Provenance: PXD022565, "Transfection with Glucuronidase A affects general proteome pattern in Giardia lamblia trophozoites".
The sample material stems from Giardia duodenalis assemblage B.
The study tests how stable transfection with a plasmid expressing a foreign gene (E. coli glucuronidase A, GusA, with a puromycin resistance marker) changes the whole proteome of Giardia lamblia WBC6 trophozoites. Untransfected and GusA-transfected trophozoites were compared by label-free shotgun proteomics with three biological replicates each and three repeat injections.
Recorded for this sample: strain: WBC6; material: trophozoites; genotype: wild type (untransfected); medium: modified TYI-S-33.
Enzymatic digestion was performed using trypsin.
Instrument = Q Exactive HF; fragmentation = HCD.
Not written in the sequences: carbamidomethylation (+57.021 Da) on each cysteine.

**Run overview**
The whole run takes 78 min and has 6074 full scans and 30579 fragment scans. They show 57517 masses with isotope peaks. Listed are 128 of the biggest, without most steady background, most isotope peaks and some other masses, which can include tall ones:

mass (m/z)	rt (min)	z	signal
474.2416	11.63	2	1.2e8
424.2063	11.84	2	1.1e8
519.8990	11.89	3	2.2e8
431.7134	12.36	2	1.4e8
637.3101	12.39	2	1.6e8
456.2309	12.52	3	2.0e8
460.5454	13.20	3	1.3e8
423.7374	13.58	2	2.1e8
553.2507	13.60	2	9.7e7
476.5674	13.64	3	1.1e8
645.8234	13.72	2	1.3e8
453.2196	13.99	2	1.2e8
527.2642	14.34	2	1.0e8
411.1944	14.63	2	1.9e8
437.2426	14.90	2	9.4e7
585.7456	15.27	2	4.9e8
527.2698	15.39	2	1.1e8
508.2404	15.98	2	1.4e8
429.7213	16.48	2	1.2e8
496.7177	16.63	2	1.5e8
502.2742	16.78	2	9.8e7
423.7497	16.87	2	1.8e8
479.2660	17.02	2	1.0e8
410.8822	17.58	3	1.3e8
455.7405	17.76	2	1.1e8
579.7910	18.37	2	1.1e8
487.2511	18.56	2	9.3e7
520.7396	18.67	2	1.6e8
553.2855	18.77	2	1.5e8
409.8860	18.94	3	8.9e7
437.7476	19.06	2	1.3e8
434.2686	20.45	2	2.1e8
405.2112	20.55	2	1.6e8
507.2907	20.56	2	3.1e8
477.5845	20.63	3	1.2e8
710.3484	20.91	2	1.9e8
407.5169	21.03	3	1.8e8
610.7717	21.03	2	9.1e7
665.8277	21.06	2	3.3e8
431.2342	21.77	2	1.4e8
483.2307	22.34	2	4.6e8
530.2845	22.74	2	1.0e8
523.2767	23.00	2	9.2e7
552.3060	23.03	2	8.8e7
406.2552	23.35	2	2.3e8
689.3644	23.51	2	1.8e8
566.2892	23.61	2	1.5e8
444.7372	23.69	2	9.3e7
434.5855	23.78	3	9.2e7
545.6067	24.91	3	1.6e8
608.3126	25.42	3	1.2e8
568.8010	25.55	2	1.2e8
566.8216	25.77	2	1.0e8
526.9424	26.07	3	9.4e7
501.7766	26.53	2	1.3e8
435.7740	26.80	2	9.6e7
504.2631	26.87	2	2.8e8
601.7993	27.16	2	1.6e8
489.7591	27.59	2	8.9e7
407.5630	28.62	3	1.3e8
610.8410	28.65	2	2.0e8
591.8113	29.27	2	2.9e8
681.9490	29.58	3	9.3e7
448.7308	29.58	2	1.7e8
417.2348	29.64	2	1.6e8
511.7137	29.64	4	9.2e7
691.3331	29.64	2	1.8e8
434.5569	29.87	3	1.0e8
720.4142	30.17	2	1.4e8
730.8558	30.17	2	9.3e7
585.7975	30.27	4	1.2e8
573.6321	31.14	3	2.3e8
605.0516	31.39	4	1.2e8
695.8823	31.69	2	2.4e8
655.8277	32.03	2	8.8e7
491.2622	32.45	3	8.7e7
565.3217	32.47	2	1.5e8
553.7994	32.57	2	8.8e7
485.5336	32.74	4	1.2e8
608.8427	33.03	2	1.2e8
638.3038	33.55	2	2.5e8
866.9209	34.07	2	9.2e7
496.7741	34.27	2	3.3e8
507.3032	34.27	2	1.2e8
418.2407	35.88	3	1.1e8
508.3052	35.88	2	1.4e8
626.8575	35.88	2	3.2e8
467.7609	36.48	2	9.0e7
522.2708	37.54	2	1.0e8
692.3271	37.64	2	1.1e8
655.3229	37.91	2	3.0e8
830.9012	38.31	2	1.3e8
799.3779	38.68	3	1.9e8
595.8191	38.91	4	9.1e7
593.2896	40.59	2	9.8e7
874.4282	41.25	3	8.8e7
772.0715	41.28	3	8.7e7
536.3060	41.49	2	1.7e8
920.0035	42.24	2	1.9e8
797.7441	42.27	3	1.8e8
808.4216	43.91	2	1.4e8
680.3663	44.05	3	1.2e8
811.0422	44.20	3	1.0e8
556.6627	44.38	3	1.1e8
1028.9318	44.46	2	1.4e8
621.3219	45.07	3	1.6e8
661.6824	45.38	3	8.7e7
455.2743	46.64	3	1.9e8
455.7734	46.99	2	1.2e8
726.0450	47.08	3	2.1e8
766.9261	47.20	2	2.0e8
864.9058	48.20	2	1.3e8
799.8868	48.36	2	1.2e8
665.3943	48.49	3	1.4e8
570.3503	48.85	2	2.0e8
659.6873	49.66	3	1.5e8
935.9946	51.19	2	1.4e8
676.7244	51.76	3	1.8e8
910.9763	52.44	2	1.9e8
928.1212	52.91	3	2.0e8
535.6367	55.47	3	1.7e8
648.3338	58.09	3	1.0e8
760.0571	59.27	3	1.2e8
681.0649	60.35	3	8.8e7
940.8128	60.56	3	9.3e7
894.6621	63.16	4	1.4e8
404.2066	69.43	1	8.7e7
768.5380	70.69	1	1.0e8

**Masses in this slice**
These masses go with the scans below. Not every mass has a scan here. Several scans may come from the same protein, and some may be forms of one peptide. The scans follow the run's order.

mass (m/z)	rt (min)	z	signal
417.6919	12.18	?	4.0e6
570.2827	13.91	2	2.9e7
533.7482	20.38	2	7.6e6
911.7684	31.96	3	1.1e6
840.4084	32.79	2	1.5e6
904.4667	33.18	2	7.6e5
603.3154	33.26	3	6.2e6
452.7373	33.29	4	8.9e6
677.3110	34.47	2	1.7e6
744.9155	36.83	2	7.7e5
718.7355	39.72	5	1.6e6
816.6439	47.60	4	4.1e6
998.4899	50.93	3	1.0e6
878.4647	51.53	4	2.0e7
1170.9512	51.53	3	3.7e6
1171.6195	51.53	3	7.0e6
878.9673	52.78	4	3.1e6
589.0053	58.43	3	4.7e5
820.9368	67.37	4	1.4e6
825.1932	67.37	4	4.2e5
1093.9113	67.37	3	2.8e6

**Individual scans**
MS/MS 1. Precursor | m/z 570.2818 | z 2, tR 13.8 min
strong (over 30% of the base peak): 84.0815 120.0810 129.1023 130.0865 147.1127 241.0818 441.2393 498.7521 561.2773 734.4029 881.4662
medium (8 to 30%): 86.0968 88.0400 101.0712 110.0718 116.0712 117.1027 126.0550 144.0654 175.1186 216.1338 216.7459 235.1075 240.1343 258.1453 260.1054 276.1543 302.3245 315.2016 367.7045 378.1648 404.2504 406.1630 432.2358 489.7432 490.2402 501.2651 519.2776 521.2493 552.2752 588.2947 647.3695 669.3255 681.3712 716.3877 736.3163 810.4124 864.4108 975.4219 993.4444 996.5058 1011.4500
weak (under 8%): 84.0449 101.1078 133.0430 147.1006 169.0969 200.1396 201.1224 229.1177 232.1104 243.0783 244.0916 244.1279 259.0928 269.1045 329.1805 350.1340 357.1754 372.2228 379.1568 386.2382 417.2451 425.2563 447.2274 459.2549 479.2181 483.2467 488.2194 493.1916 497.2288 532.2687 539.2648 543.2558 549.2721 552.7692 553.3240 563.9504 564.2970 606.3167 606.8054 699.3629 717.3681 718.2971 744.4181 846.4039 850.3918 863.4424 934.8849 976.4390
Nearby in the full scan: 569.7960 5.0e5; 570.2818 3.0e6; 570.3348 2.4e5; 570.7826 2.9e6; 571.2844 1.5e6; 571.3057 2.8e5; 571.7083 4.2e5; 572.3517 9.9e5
Proposed peptide: [+42.0106]-TDFSKDKEK (0.99)
Fragment ions: 147.1127 y(1); 276.1543 y(2); 404.2504 y(3); 519.2776 y(4); 647.3695 y(5); 734.4029 y(6); 367.7045 y(6)^2; 881.4662 y(7); 441.2393 y(7)^2; 996.5058 y(8); 498.7521 y(8)^2; 144.0654 b(1); 259.0928 b(2); 406.1630 b(3); 493.1916 b(4); 736.3163 b(6); 864.4108 b(7); 993.4444 b(8); 497.2288 b(8)^2; 129.1023 y(1)-H2O; 130.0865 y(1)-NH3; 258.1453 y(2)-H2O; 386.2382 y(3)-H2O; 501.2651 y(4)-H2O; 716.3877 y(6)-H2O; 717.3681 y(6)-NH3; 432.2358 y(7)-H2O^2; 489.7432 y(8)-H2O^2; 490.2402 y(8)-NH3^2; 241.0818 b(2)-H2O; 718.2971 b(6)-H2O; 846.4039 b(7)-H2O; 488.2194 b(8)-H2O^2; 116.0712 a(1); 378.1648 a(3); 561.2773 parent-H2O^2; 216.1338 internal SK; 235.1075 internal FS; 244.1279 internal KD; 350.1340 internal DFS; 372.2228 internal KDK; 459.2549 internal SKDK; 84.0449 Imm-E-H2O; 84.0815 Imm-K-NH3; 88.0400 Imm-D; 101.1078 Imm-K; 120.0810 Imm-F

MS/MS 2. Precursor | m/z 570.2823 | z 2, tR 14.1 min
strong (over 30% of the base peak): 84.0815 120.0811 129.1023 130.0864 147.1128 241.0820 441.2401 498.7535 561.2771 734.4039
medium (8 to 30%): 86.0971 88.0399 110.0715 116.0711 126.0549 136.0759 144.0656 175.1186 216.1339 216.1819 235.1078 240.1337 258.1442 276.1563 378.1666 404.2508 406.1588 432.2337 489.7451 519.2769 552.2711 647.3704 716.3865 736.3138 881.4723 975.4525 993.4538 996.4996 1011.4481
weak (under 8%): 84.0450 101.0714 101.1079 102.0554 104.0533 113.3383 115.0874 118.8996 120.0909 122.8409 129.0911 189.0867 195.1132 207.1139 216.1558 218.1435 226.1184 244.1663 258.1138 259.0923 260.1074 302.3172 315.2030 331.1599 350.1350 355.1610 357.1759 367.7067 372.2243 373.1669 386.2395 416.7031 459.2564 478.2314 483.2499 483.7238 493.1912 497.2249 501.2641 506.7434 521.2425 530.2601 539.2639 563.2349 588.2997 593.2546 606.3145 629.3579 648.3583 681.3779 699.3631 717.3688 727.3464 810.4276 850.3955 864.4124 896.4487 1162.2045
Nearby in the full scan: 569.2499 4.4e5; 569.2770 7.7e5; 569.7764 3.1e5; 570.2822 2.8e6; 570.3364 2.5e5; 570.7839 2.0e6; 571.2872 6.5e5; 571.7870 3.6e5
Same precursor as scan 1 and at about the same time. Shared peaks include scan 1's y(4), y(5), y(6), y(6)^2, y(7), y(7)^2, y(8) and y(8)^2.
Proposed peptide: [+42.0106]-TDFSKDKEK (0.99)
Fragment ions: 147.1128 y(1); 276.1563 y(2); 404.2508 y(3); 519.2769 y(4); 647.3704 y(5); 734.4039 y(6); 367.7067 y(6)^2; 881.4723 y(7); 441.2401 y(7)^2; 996.4996 y(8); 498.7535 y(8)^2; 144.0656 b(1); 259.0923 b(2); 406.1588 b(3); 493.1912 b(4); 736.3138 b(6); 864.4124 b(7); 993.4538 b(8); 497.2249 b(8)^2; 129.1023 y(1)-H2O; 130.0864 y(1)-NH3; 258.1442 y(2)-H2O; 386.2395 y(3)-H2O; 501.2641 y(4)-H2O; 629.3579 y(5)-H2O; 716.3865 y(6)-H2O; 432.2337 y(7)-H2O^2; 489.7451 y(8)-H2O^2; 241.0820 b(2)-H2O; 116.0711 a(1); 378.1666 a(3); 561.2771 parent-H2O^2; 207.1139 internal FS-CO; 216.1339 internal SK; 235.1078 internal FS; 331.1599 internal SKD; 350.1350 internal DFS; 372.2243 internal KDK; 459.2564 internal SKDK; 478.2314 internal DFSK; 84.0450 Imm-E-H2O; 84.0815 Imm-K-NH3; 88.0399 Imm-D; 101.1079 Imm-K; 102.0554 Imm-E; 120.0811 Imm-F

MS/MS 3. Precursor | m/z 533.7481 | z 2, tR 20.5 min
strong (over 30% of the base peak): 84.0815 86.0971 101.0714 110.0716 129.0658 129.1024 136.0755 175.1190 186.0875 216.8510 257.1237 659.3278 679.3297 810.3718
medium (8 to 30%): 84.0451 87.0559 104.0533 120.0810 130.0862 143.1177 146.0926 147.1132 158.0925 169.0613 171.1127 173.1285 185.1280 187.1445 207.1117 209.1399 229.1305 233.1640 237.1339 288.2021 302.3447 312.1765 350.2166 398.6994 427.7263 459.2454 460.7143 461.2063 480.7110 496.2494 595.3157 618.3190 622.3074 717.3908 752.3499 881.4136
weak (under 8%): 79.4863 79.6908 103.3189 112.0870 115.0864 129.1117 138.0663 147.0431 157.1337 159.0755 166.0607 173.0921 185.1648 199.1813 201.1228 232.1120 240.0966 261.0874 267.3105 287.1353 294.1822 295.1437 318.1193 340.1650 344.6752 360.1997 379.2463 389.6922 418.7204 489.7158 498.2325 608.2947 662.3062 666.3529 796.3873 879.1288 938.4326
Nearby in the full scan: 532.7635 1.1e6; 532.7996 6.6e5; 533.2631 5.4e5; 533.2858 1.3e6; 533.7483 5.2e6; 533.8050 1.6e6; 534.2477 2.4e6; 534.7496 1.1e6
Proposed peptide: AGQMGYFHR (0.99)
Fragment ions: 175.1190 y(1); 312.1765 y(2); 459.2454 y(3); 622.3074 y(4); 679.3297 y(5); 340.1650 y(5)^2; 810.3718 y(6); 938.4326 y(7); 498.2325 y(8)^2; 129.0658 b(2); 257.1237 b(3); 158.0925 y(1)-NH3; 662.3062 y(5)-NH3; 461.2063 y(7)-NH3^2; 489.7158 y(8)-NH3^2; 240.0966 b(3)-NH3; 101.0714 a(2); 229.1305 a(3); 186.0875 internal GQ; 84.0451 Imm-Q-NH3; 104.0533 Imm-M; 110.0716 Imm-H; 112.0870 Imm-R-NH3; 120.0810 Imm-F; 129.1117 Imm-R; 136.0755 Imm-Y

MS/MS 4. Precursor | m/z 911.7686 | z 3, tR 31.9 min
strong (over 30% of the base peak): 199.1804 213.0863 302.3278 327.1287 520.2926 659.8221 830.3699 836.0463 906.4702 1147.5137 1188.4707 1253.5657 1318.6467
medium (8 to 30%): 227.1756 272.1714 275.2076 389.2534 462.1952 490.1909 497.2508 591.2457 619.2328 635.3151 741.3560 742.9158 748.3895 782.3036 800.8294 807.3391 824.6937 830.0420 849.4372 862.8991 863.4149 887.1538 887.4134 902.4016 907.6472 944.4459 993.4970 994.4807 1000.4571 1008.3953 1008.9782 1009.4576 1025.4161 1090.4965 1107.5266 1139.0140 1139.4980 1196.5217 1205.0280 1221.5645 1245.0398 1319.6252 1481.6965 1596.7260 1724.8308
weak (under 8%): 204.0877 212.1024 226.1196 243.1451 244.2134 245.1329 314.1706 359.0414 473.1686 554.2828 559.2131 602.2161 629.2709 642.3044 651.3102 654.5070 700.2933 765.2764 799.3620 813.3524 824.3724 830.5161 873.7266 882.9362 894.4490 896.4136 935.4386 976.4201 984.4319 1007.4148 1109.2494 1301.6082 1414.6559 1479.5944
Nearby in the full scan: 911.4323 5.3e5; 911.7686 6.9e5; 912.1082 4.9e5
Proposed peptide: LLPDNYEYKDYPNNSGTIDMNKK picked at isotope +1 (0.99)
Fragment ions: 275.2076 y(2); 389.2534 y(3); 520.2926 y(4); 635.3151 y(5); 748.3895 y(6); 849.4372 y(7); 906.4702 y(8); 993.4970 y(9); 497.2508 y(9)^2; 1107.5266 y(10); 554.2828 y(10)^2; 1318.6467 y(12); 659.8221 y(12)^2; 1481.6965 y(13); 741.3560 y(13)^2; 1596.7260 y(14); 1724.8308 y(15); 944.4459 y(16)^2; 1008.9782 y(17)^2; 1090.4965 y(18)^2; 1147.5137 y(19)^2; 1205.0280 y(20)^2; 1253.5657 y(21)^2; 836.0463 y(21)^3; 227.1756 b(2); 1414.6559 b(11); 1301.6082 y(12)-NH3; 651.3102 y(12)-NH3^2; 935.4386 y(16)-H2O^2; 1000.4571 y(17)-NH3^2; 1139.0140 y(19)-NH3^2; 1196.5217 y(20)-NH3^2; 1245.0398 y(21)-NH3^2; 984.4319 b(17)-NH3^2; 199.1804 a(2); 212.1024 internal PN; 213.0863 internal PD; 243.1451 internal NK; 327.1287 internal PDN; 490.1909 internal PDNY; 619.2328 internal PDNYE

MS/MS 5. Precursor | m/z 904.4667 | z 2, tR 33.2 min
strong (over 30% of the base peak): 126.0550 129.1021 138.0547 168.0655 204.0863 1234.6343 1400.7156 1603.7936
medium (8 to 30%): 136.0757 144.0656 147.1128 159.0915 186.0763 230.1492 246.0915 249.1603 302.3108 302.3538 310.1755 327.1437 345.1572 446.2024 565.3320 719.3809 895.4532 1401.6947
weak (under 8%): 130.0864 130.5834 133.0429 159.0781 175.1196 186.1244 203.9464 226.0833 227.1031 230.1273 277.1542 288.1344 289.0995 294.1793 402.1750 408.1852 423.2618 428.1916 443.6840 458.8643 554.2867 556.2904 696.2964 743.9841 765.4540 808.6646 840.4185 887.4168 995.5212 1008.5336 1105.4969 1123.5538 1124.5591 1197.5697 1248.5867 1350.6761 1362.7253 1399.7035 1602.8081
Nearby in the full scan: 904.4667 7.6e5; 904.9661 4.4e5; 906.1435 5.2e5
Proposed peptide: GTWTKPELPIMHGNAR (0.99)
Fragment ions: 175.1196 y(1); 554.2867 y(5); 895.4532 y(8); 1008.5336 y(9); 1234.6343 y(11); 1362.7253 y(12); 159.0781 b(2); 345.1572 b(3); 446.2024 b(4); 327.1437 b(3)-H2O; 428.1916 b(4)-H2O; 556.2904 b(5)-H2O; 159.0915 Imm-W

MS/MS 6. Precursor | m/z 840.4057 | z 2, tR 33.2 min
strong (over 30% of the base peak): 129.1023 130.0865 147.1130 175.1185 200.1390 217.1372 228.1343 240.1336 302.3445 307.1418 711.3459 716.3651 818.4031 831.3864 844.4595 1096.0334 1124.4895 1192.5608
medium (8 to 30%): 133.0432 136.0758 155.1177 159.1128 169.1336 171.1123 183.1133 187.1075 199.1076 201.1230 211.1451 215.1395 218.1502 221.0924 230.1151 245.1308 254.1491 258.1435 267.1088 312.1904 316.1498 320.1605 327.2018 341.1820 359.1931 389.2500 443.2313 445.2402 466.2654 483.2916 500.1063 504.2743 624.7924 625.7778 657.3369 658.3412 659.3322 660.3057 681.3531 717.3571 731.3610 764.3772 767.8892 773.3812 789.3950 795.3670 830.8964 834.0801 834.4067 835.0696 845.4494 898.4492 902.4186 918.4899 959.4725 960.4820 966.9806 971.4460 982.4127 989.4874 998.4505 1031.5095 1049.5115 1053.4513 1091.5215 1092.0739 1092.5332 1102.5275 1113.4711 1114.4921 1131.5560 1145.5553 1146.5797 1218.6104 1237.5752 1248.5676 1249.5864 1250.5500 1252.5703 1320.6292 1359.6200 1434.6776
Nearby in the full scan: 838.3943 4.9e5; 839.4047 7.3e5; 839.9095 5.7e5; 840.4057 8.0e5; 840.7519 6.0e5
Proposed peptide: TPLMLAADSGCTESVK (0.90)
Fragment ions: 147.1130 y(1); 982.4127 y(9); 1053.4513 y(10); 1124.4895 y(11); 1237.5752 y(12); 199.1076 b(2); 312.1904 b(3); 443.2313 b(4); 129.1023 y(1)-H2O; 130.0865 y(1)-NH3; 171.1123 a(2); 133.0432 Imm-C(cam)

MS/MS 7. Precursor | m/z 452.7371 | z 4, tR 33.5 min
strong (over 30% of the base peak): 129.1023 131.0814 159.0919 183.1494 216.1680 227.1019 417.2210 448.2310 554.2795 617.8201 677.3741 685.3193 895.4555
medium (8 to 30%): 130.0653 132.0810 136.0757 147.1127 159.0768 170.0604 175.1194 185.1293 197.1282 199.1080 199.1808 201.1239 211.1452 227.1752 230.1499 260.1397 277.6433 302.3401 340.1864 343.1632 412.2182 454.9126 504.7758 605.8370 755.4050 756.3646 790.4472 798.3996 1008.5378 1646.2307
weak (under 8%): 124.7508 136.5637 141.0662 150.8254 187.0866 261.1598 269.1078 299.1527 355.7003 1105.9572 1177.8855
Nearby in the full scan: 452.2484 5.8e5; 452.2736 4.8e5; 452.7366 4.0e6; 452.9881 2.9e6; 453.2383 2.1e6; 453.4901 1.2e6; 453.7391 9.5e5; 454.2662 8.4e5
The same neutral mass as scan 5, in a different charge state and at about the same time. The peaks in common include that scan's b(2), y(1), y(5), y(8) and y(9).
Proposed peptide: GTWTKPELPIMHGNAR (0.99)
Fragment ions: 175.1194 y(1); 417.2210 y(4); 554.2795 y(5); 277.6433 y(5)^2; 685.3193 y(6); 343.1632 y(6)^2; 798.3996 y(7); 895.4555 y(8); 448.2310 y(8)^2; 299.1527 y(8)^3; 1008.5378 y(9); 504.7758 y(9)^2; 617.8201 y(11)^2; 412.2182 y(11)^3; 454.9126 y(12)^3; 159.0768 b(2); 141.0662 b(2)-H2O; 131.0814 a(2); 183.1494 internal LP-CO; 199.1080 internal PE-CO; 211.1452 internal LP; 227.1019 internal PE; 230.1499 internal TK; 269.1078 internal MH; 340.1864 internal PEL; 159.0919 Imm-W

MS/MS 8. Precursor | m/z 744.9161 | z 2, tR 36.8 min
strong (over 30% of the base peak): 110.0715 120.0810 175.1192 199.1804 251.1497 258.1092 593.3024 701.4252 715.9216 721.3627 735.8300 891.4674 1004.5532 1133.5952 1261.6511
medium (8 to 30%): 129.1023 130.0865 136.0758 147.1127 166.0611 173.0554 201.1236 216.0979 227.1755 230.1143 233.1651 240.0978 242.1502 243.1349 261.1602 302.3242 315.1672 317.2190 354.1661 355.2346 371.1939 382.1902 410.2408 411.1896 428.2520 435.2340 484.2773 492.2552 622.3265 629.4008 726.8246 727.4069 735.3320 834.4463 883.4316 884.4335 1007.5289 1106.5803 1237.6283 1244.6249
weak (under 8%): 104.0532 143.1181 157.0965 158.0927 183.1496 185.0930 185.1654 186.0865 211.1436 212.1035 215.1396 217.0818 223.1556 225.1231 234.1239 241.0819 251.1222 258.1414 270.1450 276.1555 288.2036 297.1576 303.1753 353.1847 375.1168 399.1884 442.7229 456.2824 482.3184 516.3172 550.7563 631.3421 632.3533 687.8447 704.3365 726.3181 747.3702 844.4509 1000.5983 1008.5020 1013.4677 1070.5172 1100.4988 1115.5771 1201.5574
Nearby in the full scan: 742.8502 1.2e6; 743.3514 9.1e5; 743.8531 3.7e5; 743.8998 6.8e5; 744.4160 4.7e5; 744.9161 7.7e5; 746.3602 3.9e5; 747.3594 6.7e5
Proposed peptide: unknown

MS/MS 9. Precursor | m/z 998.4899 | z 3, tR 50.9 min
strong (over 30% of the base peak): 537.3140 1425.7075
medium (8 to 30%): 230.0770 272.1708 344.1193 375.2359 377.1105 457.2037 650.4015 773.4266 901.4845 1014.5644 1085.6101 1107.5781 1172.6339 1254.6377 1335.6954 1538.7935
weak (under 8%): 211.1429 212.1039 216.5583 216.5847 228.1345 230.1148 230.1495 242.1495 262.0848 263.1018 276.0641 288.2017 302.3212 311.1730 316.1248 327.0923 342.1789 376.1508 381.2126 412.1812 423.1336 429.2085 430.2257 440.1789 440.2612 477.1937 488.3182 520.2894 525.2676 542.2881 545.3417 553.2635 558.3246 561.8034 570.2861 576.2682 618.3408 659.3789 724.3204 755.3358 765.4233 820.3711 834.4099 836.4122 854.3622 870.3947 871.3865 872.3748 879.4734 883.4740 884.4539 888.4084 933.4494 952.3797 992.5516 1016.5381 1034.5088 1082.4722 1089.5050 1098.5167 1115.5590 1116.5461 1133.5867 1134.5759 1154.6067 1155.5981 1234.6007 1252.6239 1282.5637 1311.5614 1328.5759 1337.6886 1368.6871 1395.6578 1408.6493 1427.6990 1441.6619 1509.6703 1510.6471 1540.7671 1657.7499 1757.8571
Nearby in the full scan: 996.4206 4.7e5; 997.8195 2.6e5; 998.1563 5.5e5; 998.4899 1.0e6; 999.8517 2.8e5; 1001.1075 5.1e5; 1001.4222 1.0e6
Proposed peptide: VTQTKPYDTVTCDFYSALQNNGLSLR picked at isotope +2 (0.99)
Fragment ions: 288.2017 y(2); 375.2359 y(3); 488.3182 y(4); 545.3417 y(5); 659.3789 y(6); 773.4266 y(7); 901.4845 y(8); 1014.5644 y(9); 1085.6101 y(10); 1172.6339 y(11); 1335.6954 y(12); 1757.8571 y(15); 430.2257 b(4); 558.3246 b(5); 933.4494 b(8); 1034.5088 b(9); 1133.5867 b(10); 1509.6703 b(13); 755.3358 b(13)^2; 883.4740 y(8)-H2O; 884.4539 y(8)-NH3; 1154.6067 y(11)-H2O; 1155.5981 y(11)-NH3; 311.1730 b(3)-H2O; 1115.5590 b(10)-H2O; 1116.5461 b(10)-NH3; 820.3711 b(14)-NH3^2; 376.1508 internal PYD; 377.1105 internal TCD; 423.1336 internal CDF; 477.1937 internal PYDT; 576.2682 internal PYDTV

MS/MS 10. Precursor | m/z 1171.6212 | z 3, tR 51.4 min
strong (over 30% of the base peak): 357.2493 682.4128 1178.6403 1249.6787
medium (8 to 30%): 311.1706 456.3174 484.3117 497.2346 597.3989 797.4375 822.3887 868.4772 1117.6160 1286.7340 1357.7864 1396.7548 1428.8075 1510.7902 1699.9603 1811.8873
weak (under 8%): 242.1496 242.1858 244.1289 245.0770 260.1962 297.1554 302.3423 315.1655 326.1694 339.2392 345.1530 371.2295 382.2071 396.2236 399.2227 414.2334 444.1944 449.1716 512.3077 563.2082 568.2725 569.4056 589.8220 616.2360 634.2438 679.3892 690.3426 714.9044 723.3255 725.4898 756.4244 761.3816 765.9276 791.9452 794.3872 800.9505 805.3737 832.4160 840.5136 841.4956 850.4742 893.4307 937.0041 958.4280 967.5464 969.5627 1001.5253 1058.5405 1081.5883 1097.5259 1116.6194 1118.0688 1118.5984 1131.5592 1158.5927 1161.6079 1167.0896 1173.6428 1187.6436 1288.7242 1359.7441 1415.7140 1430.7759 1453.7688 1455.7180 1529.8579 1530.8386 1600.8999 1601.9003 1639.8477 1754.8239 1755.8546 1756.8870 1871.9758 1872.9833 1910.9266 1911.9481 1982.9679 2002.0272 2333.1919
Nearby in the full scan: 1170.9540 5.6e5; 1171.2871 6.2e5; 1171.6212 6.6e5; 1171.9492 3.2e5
Proposed peptide: LKEILKDEFGLAATAVGDEGGFAPNVADPEVPLK picked at isotope +2 (0.99)
Fragment ions: 260.1962 y(2); 357.2493 y(3); 456.3174 y(4); 682.4128 y(6); 797.4375 y(7); 399.2227 y(7)^2; 868.4772 y(8); 967.5464 y(9); 1081.5883 y(10); 1178.6403 y(11); 589.8220 y(11)^2; 1249.6787 y(12); 1396.7548 y(13); 1453.7688 y(14); 1510.7902 y(15); 1639.8477 y(16); 1811.8873 y(18); 1910.9266 y(19); 242.1858 b(2); 371.2295 b(3); 484.3117 b(4); 597.3989 b(5); 725.4898 b(6); 840.5136 b(7); 969.5627 b(8); 1116.6194 b(9); 1173.6428 b(10); 1286.7340 b(11); 1357.7864 b(12); 679.3892 b(12)^2; 1428.8075 b(13); 714.9044 b(13)^2; 1529.8579 b(14); 1600.8999 b(15); 800.9505 b(15)^2; 1699.9603 b(16); 850.4742 b(16)^2; 2333.1919 b(23); 1167.0896 b(23)^2; 339.2392 y(3)-H2O; 1161.6079 y(11)-NH3; 756.4244 b(14)-H2O^2; 791.9452 b(15)-H2O^2; 1158.5927 b(23)-NH3^2; 569.4056 a(5); 242.1496 internal GLA; 244.1289 internal KD; 245.0770 internal DE; 311.1706 internal PNV; 315.1655 internal AATA; 326.1694 internal PEV; 382.2071 internal APNV; 497.2346 internal PNVAD; 1117.6160 b(9) isotope; 1601.9003 b(15) isotope

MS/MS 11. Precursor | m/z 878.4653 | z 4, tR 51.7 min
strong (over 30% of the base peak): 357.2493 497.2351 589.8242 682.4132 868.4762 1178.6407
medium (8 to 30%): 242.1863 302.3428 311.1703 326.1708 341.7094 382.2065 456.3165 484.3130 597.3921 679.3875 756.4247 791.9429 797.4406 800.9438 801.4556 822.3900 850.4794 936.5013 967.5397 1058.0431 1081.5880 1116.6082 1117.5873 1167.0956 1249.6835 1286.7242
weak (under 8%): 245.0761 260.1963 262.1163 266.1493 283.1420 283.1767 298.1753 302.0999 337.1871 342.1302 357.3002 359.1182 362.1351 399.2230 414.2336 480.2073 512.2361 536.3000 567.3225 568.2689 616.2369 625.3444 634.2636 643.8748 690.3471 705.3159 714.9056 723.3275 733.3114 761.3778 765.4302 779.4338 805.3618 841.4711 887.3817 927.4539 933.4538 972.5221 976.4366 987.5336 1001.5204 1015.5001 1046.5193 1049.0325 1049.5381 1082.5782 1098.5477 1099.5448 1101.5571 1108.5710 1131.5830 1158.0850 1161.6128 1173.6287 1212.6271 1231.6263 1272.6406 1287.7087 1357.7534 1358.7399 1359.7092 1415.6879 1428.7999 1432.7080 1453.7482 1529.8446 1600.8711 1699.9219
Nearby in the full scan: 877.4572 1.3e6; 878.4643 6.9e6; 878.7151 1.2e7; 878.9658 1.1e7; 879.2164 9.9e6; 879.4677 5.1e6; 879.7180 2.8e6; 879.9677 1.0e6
Proposed peptide: LKEILKDEFGLAATAVGDEGGFAPNVADPEVPLK (0.98)
Fragment ions: 260.1963 y(2); 357.2493 y(3); 456.3165 y(4); 682.4132 y(6); 341.7094 y(6)^2; 797.4406 y(7); 399.2230 y(7)^2; 868.4762 y(8); 967.5397 y(9); 1081.5880 y(10); 1178.6407 y(11); 589.8242 y(11)^2; 1249.6835 y(12); 625.3444 y(12)^2; 1453.7482 y(14); 242.1863 b(2); 484.3130 b(4); 597.3921 b(5); 1116.6082 b(9); 1173.6287 b(10); 1286.7242 b(11); 643.8748 b(11)^2; 1357.7534 b(12); 679.3875 b(12)^2; 1428.7999 b(13); 714.9056 b(13)^2; 1529.8446 b(14); 765.4302 b(14)^2; 1600.8711 b(15); 800.9438 b(15)^2; 850.4794 b(16)^2; 567.3225 b(16)^3; 936.5013 b(18)^2; 1058.0431 b(21)^2; 1131.5830 b(22)^2; 1167.0956 b(23)^2; 1272.6406 b(25)^2; 779.4338 y(7)-H2O; 1161.6128 y(11)-NH3; 756.4247 b(14)-H2O^2; 791.9429 b(15)-H2O^2; 841.4711 b(16)-H2O^2; 1049.0325 b(21)-H2O^2; 1049.5381 b(21)-NH3^2; 1158.0850 b(23)-H2O^2; 245.0761 internal DE; 262.1163 internal GGF; 302.0999 internal GDE; 311.1703 internal PNV; 326.1708 internal PEV; 342.1302 internal DPE; 359.1182 internal GDEG; 382.2065 internal APNV; 497.2351 internal PNVAD

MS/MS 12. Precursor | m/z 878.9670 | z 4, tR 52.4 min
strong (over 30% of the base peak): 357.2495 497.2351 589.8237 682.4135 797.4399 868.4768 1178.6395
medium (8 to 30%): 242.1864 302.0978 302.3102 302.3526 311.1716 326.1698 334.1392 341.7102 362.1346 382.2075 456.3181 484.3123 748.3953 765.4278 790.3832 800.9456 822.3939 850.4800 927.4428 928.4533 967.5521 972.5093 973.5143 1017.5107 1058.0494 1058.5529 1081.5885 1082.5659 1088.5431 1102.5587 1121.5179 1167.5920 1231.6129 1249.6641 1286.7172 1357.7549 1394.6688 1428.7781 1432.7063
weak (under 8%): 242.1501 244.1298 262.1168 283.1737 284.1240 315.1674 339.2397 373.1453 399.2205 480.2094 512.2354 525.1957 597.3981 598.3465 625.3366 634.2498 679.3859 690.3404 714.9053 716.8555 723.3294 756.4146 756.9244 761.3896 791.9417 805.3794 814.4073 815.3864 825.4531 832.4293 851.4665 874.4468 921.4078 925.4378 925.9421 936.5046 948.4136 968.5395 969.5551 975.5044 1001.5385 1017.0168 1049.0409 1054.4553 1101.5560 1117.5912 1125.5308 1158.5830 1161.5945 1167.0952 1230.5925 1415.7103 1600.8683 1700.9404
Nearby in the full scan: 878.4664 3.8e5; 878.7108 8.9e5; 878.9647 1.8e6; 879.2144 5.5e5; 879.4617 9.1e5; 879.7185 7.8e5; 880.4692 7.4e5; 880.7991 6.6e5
Proposed peptide: LKEILKDEFGLAATAVGDEGGFAPNVADPEVPLK picked at isotope +2 (0.98)
Fragment ions: 357.2495 y(3); 456.3181 y(4); 682.4135 y(6); 341.7102 y(6)^2; 797.4399 y(7); 399.2205 y(7)^2; 868.4768 y(8); 967.5521 y(9); 1081.5885 y(10); 1178.6395 y(11); 589.8237 y(11)^2; 1249.6641 y(12); 625.3366 y(12)^2; 242.1864 b(2); 484.3123 b(4); 597.3981 b(5); 969.5551 b(8); 1286.7172 b(11); 1357.7549 b(12); 679.3859 b(12)^2; 714.9053 b(13)^2; 765.4278 b(14)^2; 1600.8683 b(15); 800.9456 b(15)^2; 850.4800 b(16)^2; 936.5046 b(18)^2; 1058.0494 b(21)^2; 1167.0952 b(23)^2; 339.2397 y(3)-H2O; 1161.5945 y(11)-NH3; 756.4146 b(14)-H2O^2; 756.9244 b(14)-NH3^2; 791.9417 b(15)-H2O^2; 1049.0409 b(21)-H2O^2; 1158.5830 b(23)-NH3^2; 242.1501 internal GLA; 244.1298 internal KD; 262.1168 internal GGF; 284.1240 internal ADP; 302.0978 internal GDE; 311.1716 internal PNV; 315.1674 internal AATA; 326.1698 internal PEV; 334.1392 internal EFG; 382.2075 internal APNV; 497.2351 internal PNVAD; 1058.5529 b(21)^2 isotope; 1167.5920 b(23)^2 isotope

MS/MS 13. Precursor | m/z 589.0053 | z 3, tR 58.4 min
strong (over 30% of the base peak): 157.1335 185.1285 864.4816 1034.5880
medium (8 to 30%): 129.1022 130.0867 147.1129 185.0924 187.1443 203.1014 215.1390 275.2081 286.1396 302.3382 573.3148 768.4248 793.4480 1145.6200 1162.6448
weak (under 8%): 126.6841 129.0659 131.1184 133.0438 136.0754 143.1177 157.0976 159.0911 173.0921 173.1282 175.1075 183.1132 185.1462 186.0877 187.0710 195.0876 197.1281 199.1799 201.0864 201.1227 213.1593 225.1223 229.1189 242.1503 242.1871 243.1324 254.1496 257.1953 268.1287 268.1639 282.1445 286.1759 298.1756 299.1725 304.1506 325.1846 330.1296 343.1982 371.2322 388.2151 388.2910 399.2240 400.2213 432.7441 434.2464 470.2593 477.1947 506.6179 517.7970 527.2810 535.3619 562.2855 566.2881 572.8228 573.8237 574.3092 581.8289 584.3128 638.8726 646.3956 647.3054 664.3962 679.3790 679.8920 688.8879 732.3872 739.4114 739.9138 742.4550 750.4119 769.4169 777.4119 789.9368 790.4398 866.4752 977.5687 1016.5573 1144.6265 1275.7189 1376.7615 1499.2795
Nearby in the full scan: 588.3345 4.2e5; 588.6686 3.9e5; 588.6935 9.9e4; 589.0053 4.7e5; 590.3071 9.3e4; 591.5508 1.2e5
Proposed peptide: ALTTTLQGIAEEFLKK picked at isotope +2 (0.99)
Fragment ions: 147.1129 y(1); 275.2081 y(2); 388.2910 y(3); 535.3619 y(4); 664.3962 y(5); 793.4480 y(6); 864.4816 y(7); 432.7441 y(7)^2; 977.5687 y(8); 1034.5880 y(9); 517.7970 y(9)^2; 1162.6448 y(10); 581.8289 y(10)^2; 1275.7189 y(11); 1376.7615 y(12); 688.8879 y(12)^2; 739.4114 y(13)^2; 789.9368 y(14)^2; 185.1285 b(2); 286.1759 b(3); 129.1022 y(1)-H2O; 130.0867 y(1)-NH3; 257.1953 y(2)-H2O; 646.3956 y(5)-H2O; 388.2151 y(6)-H2O^2; 1144.6265 y(10)-H2O; 1145.6200 y(10)-NH3; 572.8228 y(10)-H2O^2; 573.3148 y(10)-NH3^2; 679.8920 y(12)-H2O^2; 268.1639 b(3)-H2O; 470.2593 b(5)-H2O; 768.4248 b(8)-H2O; 769.4169 b(8)-NH3; 157.1335 a(2); 173.0921 internal AE-CO; 175.1075 internal TT-CO; 185.0924 internal TT-H2O; 186.0877 internal QG; 187.1443 internal LT-CO; 197.1281 internal LT-H2O; 201.0864 internal AE; 203.1014 internal TT; 215.1390 internal LT; 242.1503 internal LQ; 242.1871 internal LK; 286.1396 internal TTT-H2O; 299.1725 internal LQG; 304.1506 internal TTT; 325.1846 internal TLQ-H2O; 330.1296 internal AEE; 343.1982 internal TLQ; 400.2213 internal TLQG; 477.1947 internal AEEF; 739.9138 y(13)^2 isotope; 790.4398 y(14)^2 isotope

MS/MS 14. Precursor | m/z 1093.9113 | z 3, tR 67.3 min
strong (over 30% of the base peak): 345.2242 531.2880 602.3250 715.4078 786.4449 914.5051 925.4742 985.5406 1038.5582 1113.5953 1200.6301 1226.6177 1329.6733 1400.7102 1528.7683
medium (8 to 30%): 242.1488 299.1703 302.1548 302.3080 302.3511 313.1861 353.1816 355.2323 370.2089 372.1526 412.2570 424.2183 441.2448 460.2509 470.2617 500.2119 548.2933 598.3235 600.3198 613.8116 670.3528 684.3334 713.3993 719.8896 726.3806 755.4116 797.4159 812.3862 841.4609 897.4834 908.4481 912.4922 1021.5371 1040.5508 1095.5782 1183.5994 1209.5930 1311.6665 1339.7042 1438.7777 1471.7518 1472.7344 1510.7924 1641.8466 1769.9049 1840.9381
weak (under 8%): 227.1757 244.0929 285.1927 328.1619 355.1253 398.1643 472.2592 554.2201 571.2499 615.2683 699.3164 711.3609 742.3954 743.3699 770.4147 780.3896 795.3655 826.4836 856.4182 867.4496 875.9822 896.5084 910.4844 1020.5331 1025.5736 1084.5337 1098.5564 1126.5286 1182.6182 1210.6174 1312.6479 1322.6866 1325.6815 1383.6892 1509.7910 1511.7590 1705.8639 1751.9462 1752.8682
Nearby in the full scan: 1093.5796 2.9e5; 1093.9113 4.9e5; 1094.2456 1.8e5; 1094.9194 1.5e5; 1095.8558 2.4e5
Proposed peptide: LIQDQQAQIGMLVAQLGAAESQAQALAADGLR picked at isotope +1 (0.99)
Fragment ions: 345.2242 y(3); 460.2509 y(4); 531.2880 y(5); 602.3250 y(6); 715.4078 y(7); 786.4449 y(8); 914.5051 y(9); 985.5406 y(10); 1113.5953 y(11); 1200.6301 y(12); 1329.6733 y(13); 1400.7102 y(14); 1471.7518 y(15); 1528.7683 y(16); 1641.8466 y(17); 1769.9049 y(18); 1840.9381 y(19); 227.1757 b(2); 355.2323 b(3); 470.2617 b(4); 598.3235 b(5); 726.3806 b(6); 797.4159 b(7); 925.4742 b(8); 1038.5582 b(9); 1095.5782 b(10); 1226.6177 b(11); 1339.7042 b(12); 1438.7777 b(13); 897.4834 y(9)-NH3; 548.2933 y(11)-H2O^2; 1182.6182 y(12)-H2O; 1183.5994 y(12)-NH3; 1311.6665 y(13)-H2O; 1312.6479 y(13)-NH3; 1383.6892 y(14)-NH3; 780.3896 b(7)-NH3; 908.4481 b(8)-NH3; 1021.5371 b(9)-NH3; 1209.5930 b(11)-NH3; 1322.6866 b(12)-NH3; 242.1488 internal IQ; 244.0929 internal QD; 299.1703 internal QIG; 302.1548 internal IGM; 313.1861 internal AQI; 328.1619 internal QQA; 370.2089 internal AQIG; 372.1526 internal QDQ; 412.2570 internal LVAQ; 441.2448 internal QAQI; 500.2119 internal QDQQ

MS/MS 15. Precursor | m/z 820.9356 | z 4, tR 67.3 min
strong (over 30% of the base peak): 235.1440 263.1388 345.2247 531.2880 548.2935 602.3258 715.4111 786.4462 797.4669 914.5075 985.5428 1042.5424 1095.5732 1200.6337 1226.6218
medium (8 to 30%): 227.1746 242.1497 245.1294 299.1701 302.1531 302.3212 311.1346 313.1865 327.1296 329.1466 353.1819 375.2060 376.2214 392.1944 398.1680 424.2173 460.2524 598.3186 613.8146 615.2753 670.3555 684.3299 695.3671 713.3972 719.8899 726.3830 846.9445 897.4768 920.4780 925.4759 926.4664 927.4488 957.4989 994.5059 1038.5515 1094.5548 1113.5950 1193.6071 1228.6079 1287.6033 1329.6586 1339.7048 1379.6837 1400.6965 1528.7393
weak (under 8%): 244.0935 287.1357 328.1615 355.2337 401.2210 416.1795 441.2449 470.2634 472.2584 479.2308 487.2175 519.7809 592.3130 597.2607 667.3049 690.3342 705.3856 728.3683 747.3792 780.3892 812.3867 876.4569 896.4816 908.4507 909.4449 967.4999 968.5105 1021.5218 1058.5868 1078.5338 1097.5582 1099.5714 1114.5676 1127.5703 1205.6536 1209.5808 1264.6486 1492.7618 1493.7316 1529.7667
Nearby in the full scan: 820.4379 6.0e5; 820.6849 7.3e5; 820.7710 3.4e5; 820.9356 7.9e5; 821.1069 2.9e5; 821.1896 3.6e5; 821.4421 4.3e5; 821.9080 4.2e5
Proposed peptide: LIQDQQAQIGMLVAQLGAAESQAQALAADGLR picked at isotope +2 (0.98)
Fragment ions: 345.2247 y(3); 460.2524 y(4); 531.2880 y(5); 602.3258 y(6); 715.4111 y(7); 786.4462 y(8); 914.5075 y(9); 985.5428 y(10); 1113.5950 y(11); 1200.6337 y(12); 1400.6965 y(14); 227.1746 b(2); 355.2337 b(3); 470.2634 b(4); 598.3186 b(5); 726.3830 b(6); 925.4759 b(8); 1038.5515 b(9); 1095.5732 b(10); 1226.6218 b(11); 1339.7048 b(12); 897.4768 y(9)-NH3; 968.5105 y(10)-NH3; 548.2935 y(11)-H2O^2; 592.3130 y(12)-NH3^2; 876.4569 y(18)-H2O^2; 780.3892 b(7)-NH3; 908.4507 b(8)-NH3; 1021.5218 b(9)-NH3; 1209.5808 b(11)-NH3; 242.1497 internal IQ; 244.0935 internal QD; 287.1357 internal SQA; 299.1701 internal QIG; 302.1531 internal IGM; 313.1865 internal AQI; 328.1615 internal QQA; 329.1466 internal GAAE; 401.2210 internal GMLV; 416.1795 internal AESQ; 441.2449 internal QAQI

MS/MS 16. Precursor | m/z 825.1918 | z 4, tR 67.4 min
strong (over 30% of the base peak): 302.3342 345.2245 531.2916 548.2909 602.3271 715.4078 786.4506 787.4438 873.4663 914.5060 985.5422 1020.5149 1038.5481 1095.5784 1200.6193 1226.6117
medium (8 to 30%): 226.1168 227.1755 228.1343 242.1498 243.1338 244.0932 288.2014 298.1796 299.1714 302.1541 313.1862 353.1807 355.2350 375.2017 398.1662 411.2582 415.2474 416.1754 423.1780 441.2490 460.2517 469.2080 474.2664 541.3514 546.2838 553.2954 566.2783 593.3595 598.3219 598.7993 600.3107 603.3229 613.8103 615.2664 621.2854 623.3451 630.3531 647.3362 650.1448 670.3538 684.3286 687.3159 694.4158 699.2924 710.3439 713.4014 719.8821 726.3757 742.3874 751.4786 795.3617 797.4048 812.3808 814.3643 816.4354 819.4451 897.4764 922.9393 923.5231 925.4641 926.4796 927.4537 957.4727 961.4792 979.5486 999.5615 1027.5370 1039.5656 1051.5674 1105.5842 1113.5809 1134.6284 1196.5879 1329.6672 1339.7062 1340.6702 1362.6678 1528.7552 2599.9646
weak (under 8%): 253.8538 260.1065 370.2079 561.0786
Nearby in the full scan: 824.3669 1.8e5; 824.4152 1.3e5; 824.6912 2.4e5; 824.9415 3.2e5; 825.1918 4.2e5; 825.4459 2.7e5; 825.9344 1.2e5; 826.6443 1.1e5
Proposed peptide: LIQDQQAQIGM[+15.9949]LVAQLGAAESQAQALAADGLR picked at isotope +3 (0.85)
Fragment ions: 288.2014 y(2); 345.2245 y(3); 460.2517 y(4); 531.2916 y(5); 602.3271 y(6); 715.4078 y(7); 786.4506 y(8); 914.5060 y(9); 985.5422 y(10); 1113.5809 y(11); 1200.6193 y(12); 1329.6672 y(13); 1528.7552 y(16); 227.1755 b(2); 355.2350 b(3); 598.3219 b(5); 726.3757 b(6); 797.4048 b(7); 925.4641 b(8); 1038.5481 b(9); 1095.5784 b(10); 897.4764 y(9)-NH3; 548.2909 y(11)-H2O^2; 1340.6702 y(27)-NH3^2; 242.1498 internal IQ; 244.0932 internal QD; 299.1714 internal QIG; 313.1862 internal AQI; 370.2079 internal AQIG; 416.1754 internal AESQ

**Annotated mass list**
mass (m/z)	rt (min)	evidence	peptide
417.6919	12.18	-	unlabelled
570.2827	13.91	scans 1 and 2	[+42.0106]-TDFSKDKEK
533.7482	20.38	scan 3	AGQMGYFHR
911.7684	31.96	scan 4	LLPDNYEYKDYPNNSGTIDMNKK picked at isotope +1
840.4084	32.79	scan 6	TPLMLAADSGCTESVK
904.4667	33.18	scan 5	GTWTKPELPIMHGNAR
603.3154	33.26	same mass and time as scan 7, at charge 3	GTWTKPELPIMHGNAR
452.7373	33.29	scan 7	GTWTKPELPIMHGNAR
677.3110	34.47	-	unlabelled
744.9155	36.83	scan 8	unlabelled
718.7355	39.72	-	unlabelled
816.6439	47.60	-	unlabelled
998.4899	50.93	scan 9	VTQTKPYDTVTCDFYSALQNNGLSLR picked at isotope +2
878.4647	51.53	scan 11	LKEILKDEFGLAATAVGDEGGFAPNVADPEVPLK
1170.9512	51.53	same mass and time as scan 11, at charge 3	LKEILKDEFGLAATAVGDEGGFAPNVADPEVPLK
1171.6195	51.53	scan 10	LKEILKDEFGLAATAVGDEGGFAPNVADPEVPLK picked at isotope +2
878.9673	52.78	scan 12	LKEILKDEFGLAATAVGDEGGFAPNVADPEVPLK picked at isotope +2
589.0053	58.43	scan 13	ALTTTLQGIAEEFLKK picked at isotope +2
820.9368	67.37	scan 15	LIQDQQAQIGMLVAQLGAAESQAQALAADGLR picked at isotope +2
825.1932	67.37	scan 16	LIQDQQAQIGM[+15.9949]LVAQLGAAESQAQALAADGLR picked at isotope +3
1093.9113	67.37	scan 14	LIQDQQAQIGMLVAQLGAAESQAQALAADGLR picked at isotope +1